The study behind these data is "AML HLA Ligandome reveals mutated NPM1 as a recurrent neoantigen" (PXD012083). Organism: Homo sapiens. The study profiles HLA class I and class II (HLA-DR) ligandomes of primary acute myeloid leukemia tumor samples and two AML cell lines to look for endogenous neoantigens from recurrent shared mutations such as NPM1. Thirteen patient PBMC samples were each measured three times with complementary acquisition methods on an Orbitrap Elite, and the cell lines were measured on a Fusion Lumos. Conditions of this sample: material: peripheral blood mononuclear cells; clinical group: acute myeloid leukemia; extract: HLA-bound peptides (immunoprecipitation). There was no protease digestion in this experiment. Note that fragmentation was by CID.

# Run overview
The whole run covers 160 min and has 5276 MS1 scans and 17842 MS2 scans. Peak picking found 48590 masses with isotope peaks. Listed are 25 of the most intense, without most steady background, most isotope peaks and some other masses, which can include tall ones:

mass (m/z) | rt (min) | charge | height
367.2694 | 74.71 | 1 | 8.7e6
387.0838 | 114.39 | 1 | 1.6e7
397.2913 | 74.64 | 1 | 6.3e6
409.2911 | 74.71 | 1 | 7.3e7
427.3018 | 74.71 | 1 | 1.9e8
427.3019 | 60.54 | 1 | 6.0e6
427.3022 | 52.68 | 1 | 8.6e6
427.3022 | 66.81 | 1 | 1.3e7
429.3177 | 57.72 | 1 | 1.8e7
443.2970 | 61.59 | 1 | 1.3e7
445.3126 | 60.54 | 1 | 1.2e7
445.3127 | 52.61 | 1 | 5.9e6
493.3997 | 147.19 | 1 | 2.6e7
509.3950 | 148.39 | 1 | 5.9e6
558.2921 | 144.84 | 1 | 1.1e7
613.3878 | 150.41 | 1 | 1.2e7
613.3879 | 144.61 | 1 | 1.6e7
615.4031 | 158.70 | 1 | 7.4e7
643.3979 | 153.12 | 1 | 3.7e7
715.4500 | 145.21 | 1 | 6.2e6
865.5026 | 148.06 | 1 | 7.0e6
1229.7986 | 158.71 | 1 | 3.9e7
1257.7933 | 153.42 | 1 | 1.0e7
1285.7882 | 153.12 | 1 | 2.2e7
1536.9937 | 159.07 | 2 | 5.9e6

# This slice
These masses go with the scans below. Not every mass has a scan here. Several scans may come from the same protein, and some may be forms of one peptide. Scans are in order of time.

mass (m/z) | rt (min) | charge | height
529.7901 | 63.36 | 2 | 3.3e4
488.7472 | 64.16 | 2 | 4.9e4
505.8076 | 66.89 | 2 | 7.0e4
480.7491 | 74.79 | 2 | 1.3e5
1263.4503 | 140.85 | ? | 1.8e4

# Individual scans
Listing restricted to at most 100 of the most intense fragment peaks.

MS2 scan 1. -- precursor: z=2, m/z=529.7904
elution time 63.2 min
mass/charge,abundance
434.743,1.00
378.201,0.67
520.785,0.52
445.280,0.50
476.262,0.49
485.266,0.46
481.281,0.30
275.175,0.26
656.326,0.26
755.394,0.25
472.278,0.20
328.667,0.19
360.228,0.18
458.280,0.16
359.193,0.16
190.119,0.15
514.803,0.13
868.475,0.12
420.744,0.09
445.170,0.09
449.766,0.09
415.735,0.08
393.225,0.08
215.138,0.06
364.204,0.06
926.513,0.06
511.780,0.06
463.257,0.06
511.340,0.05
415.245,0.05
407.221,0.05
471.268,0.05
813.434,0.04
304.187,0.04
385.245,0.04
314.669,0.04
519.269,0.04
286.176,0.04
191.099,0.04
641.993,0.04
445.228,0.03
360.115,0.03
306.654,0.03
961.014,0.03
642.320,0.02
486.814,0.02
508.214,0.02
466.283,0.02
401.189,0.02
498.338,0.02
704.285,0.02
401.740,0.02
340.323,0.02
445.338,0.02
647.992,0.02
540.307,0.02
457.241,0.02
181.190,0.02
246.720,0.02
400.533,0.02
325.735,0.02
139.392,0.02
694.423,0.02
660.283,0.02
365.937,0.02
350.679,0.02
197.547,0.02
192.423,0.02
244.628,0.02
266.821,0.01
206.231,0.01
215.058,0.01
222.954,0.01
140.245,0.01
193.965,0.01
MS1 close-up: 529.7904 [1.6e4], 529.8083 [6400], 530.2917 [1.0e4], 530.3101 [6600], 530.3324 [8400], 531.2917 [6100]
Top candidate: NRFTHVLTA
Assignment confidence: 99%
Competing matches: nothing close
From: FAD synthase (FLAD1, Q8NFF5)
Fragment annotation:
internal LT	215.138
y3-18	286.176
y3	304.187
b5^2+	328.667
b6^2+	378.201
y4-18	385.245
b3-17	401.189
b7^2+	434.743
b8-18^2+	476.262
b8^2+	485.266
b4	519.269
precursor-18^2+	520.785
b5	656.326
b6	755.394
b7	868.475
y8-18	926.513

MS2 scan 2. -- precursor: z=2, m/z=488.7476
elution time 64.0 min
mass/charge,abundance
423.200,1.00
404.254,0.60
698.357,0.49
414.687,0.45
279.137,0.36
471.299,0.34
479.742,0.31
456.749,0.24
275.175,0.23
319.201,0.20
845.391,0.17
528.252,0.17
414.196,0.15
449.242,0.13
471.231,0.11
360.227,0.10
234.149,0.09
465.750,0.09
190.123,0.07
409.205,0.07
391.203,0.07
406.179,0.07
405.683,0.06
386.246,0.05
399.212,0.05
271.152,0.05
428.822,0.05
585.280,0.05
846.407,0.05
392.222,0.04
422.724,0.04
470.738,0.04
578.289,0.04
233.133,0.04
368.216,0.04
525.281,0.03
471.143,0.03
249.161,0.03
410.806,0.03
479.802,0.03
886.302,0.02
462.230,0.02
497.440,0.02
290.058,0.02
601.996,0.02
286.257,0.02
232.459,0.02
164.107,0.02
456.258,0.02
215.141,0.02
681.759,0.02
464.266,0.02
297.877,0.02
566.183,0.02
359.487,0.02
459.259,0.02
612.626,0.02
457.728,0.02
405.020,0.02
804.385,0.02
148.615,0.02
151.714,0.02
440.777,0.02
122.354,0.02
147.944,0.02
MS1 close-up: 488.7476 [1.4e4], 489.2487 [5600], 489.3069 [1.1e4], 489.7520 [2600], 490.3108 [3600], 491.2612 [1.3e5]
Top candidate: NRQEGLM(+15.99)I
Assignment confidence: 99%
Competing matches: nothing close
From: Pleckstrin (PLEK, P08567)
Fragment annotation:
y2-64	215.141
b2	271.152
y2	279.137
y3	392.222
b3	399.212
b7-18^2+	414.196
b7-17^2+	414.687
y7-18^2+	422.724
b7^2+	423.200
y4	449.242
precursor-64^2+	456.749
internal RQEG	471.231
precursor-18^2+	479.742
b4	528.252
y5	578.289
b5	585.280
b6	698.357
b7	845.391

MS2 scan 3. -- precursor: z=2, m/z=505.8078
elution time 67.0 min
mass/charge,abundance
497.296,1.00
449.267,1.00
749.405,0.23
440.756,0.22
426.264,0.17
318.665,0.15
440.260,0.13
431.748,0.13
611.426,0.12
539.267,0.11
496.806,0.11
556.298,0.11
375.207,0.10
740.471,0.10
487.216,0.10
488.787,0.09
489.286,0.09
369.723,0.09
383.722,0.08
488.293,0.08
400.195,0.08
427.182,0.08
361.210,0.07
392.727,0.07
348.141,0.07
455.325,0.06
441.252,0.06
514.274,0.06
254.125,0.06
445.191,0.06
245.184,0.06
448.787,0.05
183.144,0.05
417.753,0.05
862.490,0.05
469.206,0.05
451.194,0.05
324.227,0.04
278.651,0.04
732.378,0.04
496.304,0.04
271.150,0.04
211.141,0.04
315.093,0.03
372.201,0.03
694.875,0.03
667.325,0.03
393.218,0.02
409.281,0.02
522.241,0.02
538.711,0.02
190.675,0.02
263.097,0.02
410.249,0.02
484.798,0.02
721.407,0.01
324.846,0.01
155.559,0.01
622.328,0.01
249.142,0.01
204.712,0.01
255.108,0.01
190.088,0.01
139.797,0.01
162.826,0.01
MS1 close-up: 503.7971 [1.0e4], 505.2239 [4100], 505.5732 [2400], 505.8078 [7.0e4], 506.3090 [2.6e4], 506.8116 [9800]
Top candidate: NRERPLLL
Assignment confidence: 99%
Competing matches: nothing close
From: Histone-lysine N-methyltransferase 2C (KMT2C, Q8NEZ4)
Fragment annotation:
y2	245.184
b2-17	254.125
b2	271.150
b4^2+	278.651
b5-17^2+	318.665
internal PLL	324.227
a3	372.201
b6-17^2+	375.207
b6^2+	383.722
b3	400.195
b7-17^2+	431.748
b7^2+	440.260
y7^2+	448.787
y4	455.325
precursor-18^2+	496.806
precursor-17^2+	497.296
b4-17	539.267
b4	556.298
y5	611.426
y6	740.471
b6-17	749.405
b7-17	862.490

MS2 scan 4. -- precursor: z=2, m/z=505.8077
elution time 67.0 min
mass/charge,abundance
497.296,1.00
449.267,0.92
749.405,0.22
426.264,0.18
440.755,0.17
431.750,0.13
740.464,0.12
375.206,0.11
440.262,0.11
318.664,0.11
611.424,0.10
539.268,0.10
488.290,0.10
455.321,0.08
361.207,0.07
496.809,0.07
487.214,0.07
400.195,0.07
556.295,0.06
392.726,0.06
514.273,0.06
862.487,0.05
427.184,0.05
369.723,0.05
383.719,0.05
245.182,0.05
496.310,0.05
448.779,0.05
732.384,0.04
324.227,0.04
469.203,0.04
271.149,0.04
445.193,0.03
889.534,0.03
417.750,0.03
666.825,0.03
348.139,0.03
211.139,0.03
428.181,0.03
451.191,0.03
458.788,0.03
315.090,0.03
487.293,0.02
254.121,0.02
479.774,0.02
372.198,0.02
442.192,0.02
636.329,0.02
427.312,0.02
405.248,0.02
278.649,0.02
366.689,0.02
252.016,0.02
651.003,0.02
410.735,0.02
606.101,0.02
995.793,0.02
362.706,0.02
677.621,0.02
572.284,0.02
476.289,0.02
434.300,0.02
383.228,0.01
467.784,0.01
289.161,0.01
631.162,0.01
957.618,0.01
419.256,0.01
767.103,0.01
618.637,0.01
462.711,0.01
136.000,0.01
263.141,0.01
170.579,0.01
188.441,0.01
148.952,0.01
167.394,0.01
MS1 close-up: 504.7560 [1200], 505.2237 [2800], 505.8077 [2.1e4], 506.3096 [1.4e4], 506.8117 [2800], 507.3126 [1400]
The same precursor as scan 3 and at about the same time. The peaks in common include that scan's b4^2+, b6^2+, b7^2+, y2, y4, y5, y6 and y7^2+.
Top candidate: NRERPLLL
Assignment confidence: 99%
Competing matches: nothing close
From: Histone-lysine N-methyltransferase 2C (KMT2C, Q8NEZ4)
Fragment annotation:
y2	245.182
b2-17	254.121
b2	271.149
b4^2+	278.649
b5-17^2+	318.664
internal PLL	324.227
a3	372.198
b6-17^2+	375.206
b6^2+	383.719
b3	400.195
b7-17^2+	431.750
b7^2+	440.262
y7^2+	448.779
y4	455.321
precursor-18^2+	496.809
precursor-17^2+	497.296
b4-17	539.268
b4	556.295
y5	611.424
b5-17	636.329
y6	740.464
b6-17	749.405
b7-17	862.487

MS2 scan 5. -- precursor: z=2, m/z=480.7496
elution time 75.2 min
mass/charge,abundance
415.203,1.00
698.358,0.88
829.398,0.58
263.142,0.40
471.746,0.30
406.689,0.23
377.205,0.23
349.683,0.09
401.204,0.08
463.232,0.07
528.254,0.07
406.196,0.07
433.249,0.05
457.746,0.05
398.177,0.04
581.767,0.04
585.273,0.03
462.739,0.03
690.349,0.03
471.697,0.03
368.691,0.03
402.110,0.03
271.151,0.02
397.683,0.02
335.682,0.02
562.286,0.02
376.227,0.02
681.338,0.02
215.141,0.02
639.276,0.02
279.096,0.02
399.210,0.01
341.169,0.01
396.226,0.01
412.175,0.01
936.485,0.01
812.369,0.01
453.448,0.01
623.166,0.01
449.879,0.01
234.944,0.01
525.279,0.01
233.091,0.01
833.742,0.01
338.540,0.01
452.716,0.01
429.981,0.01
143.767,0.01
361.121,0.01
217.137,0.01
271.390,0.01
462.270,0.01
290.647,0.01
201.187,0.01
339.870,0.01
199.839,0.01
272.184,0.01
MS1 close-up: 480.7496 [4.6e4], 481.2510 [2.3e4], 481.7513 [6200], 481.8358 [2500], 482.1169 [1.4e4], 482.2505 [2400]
Relative to scan 2, the neutral mass is about 16.00 Da lighter. The peaks in common include that scan's b2, b3, b4, b5 and b6. Moved by the same mass, divided by the ion's charge: scan 2's b7 to 829.398, b7^2+ to 415.203, y2 to 263.142, y3 to 376.227, y4 to 433.249.
Top candidate: NRQEGLMI
Assignment confidence: 99%
Competing matches: nothing close
From: Pleckstrin (PLEK, P08567)
Fragment annotation:
y2	263.142
b2	271.151
b6-17^2+	341.169
b6^2+	349.683
y3	376.227
b3	399.210
b7-18^2+	406.196
b7-17^2+	406.689
b7^2+	415.203
y4	433.249
precursor-18^2+	471.746
b4	528.254
y5	562.286
b5	585.273
b6-17	681.338
y6	690.349
b6	698.358
b7-17	812.369
b7	829.398

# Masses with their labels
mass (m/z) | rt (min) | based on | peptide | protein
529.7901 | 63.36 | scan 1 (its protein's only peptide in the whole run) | NRFTHVLTA | FLAD1 (rests on one peptide)
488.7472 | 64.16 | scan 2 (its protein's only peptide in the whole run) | NRQEGLM(+15.99)I | PLEK (rests on one peptide)
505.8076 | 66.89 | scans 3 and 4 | NRERPLLL | KMT2C
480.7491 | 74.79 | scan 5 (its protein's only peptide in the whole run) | NRQEGLMI | PLEK (rests on one peptide)
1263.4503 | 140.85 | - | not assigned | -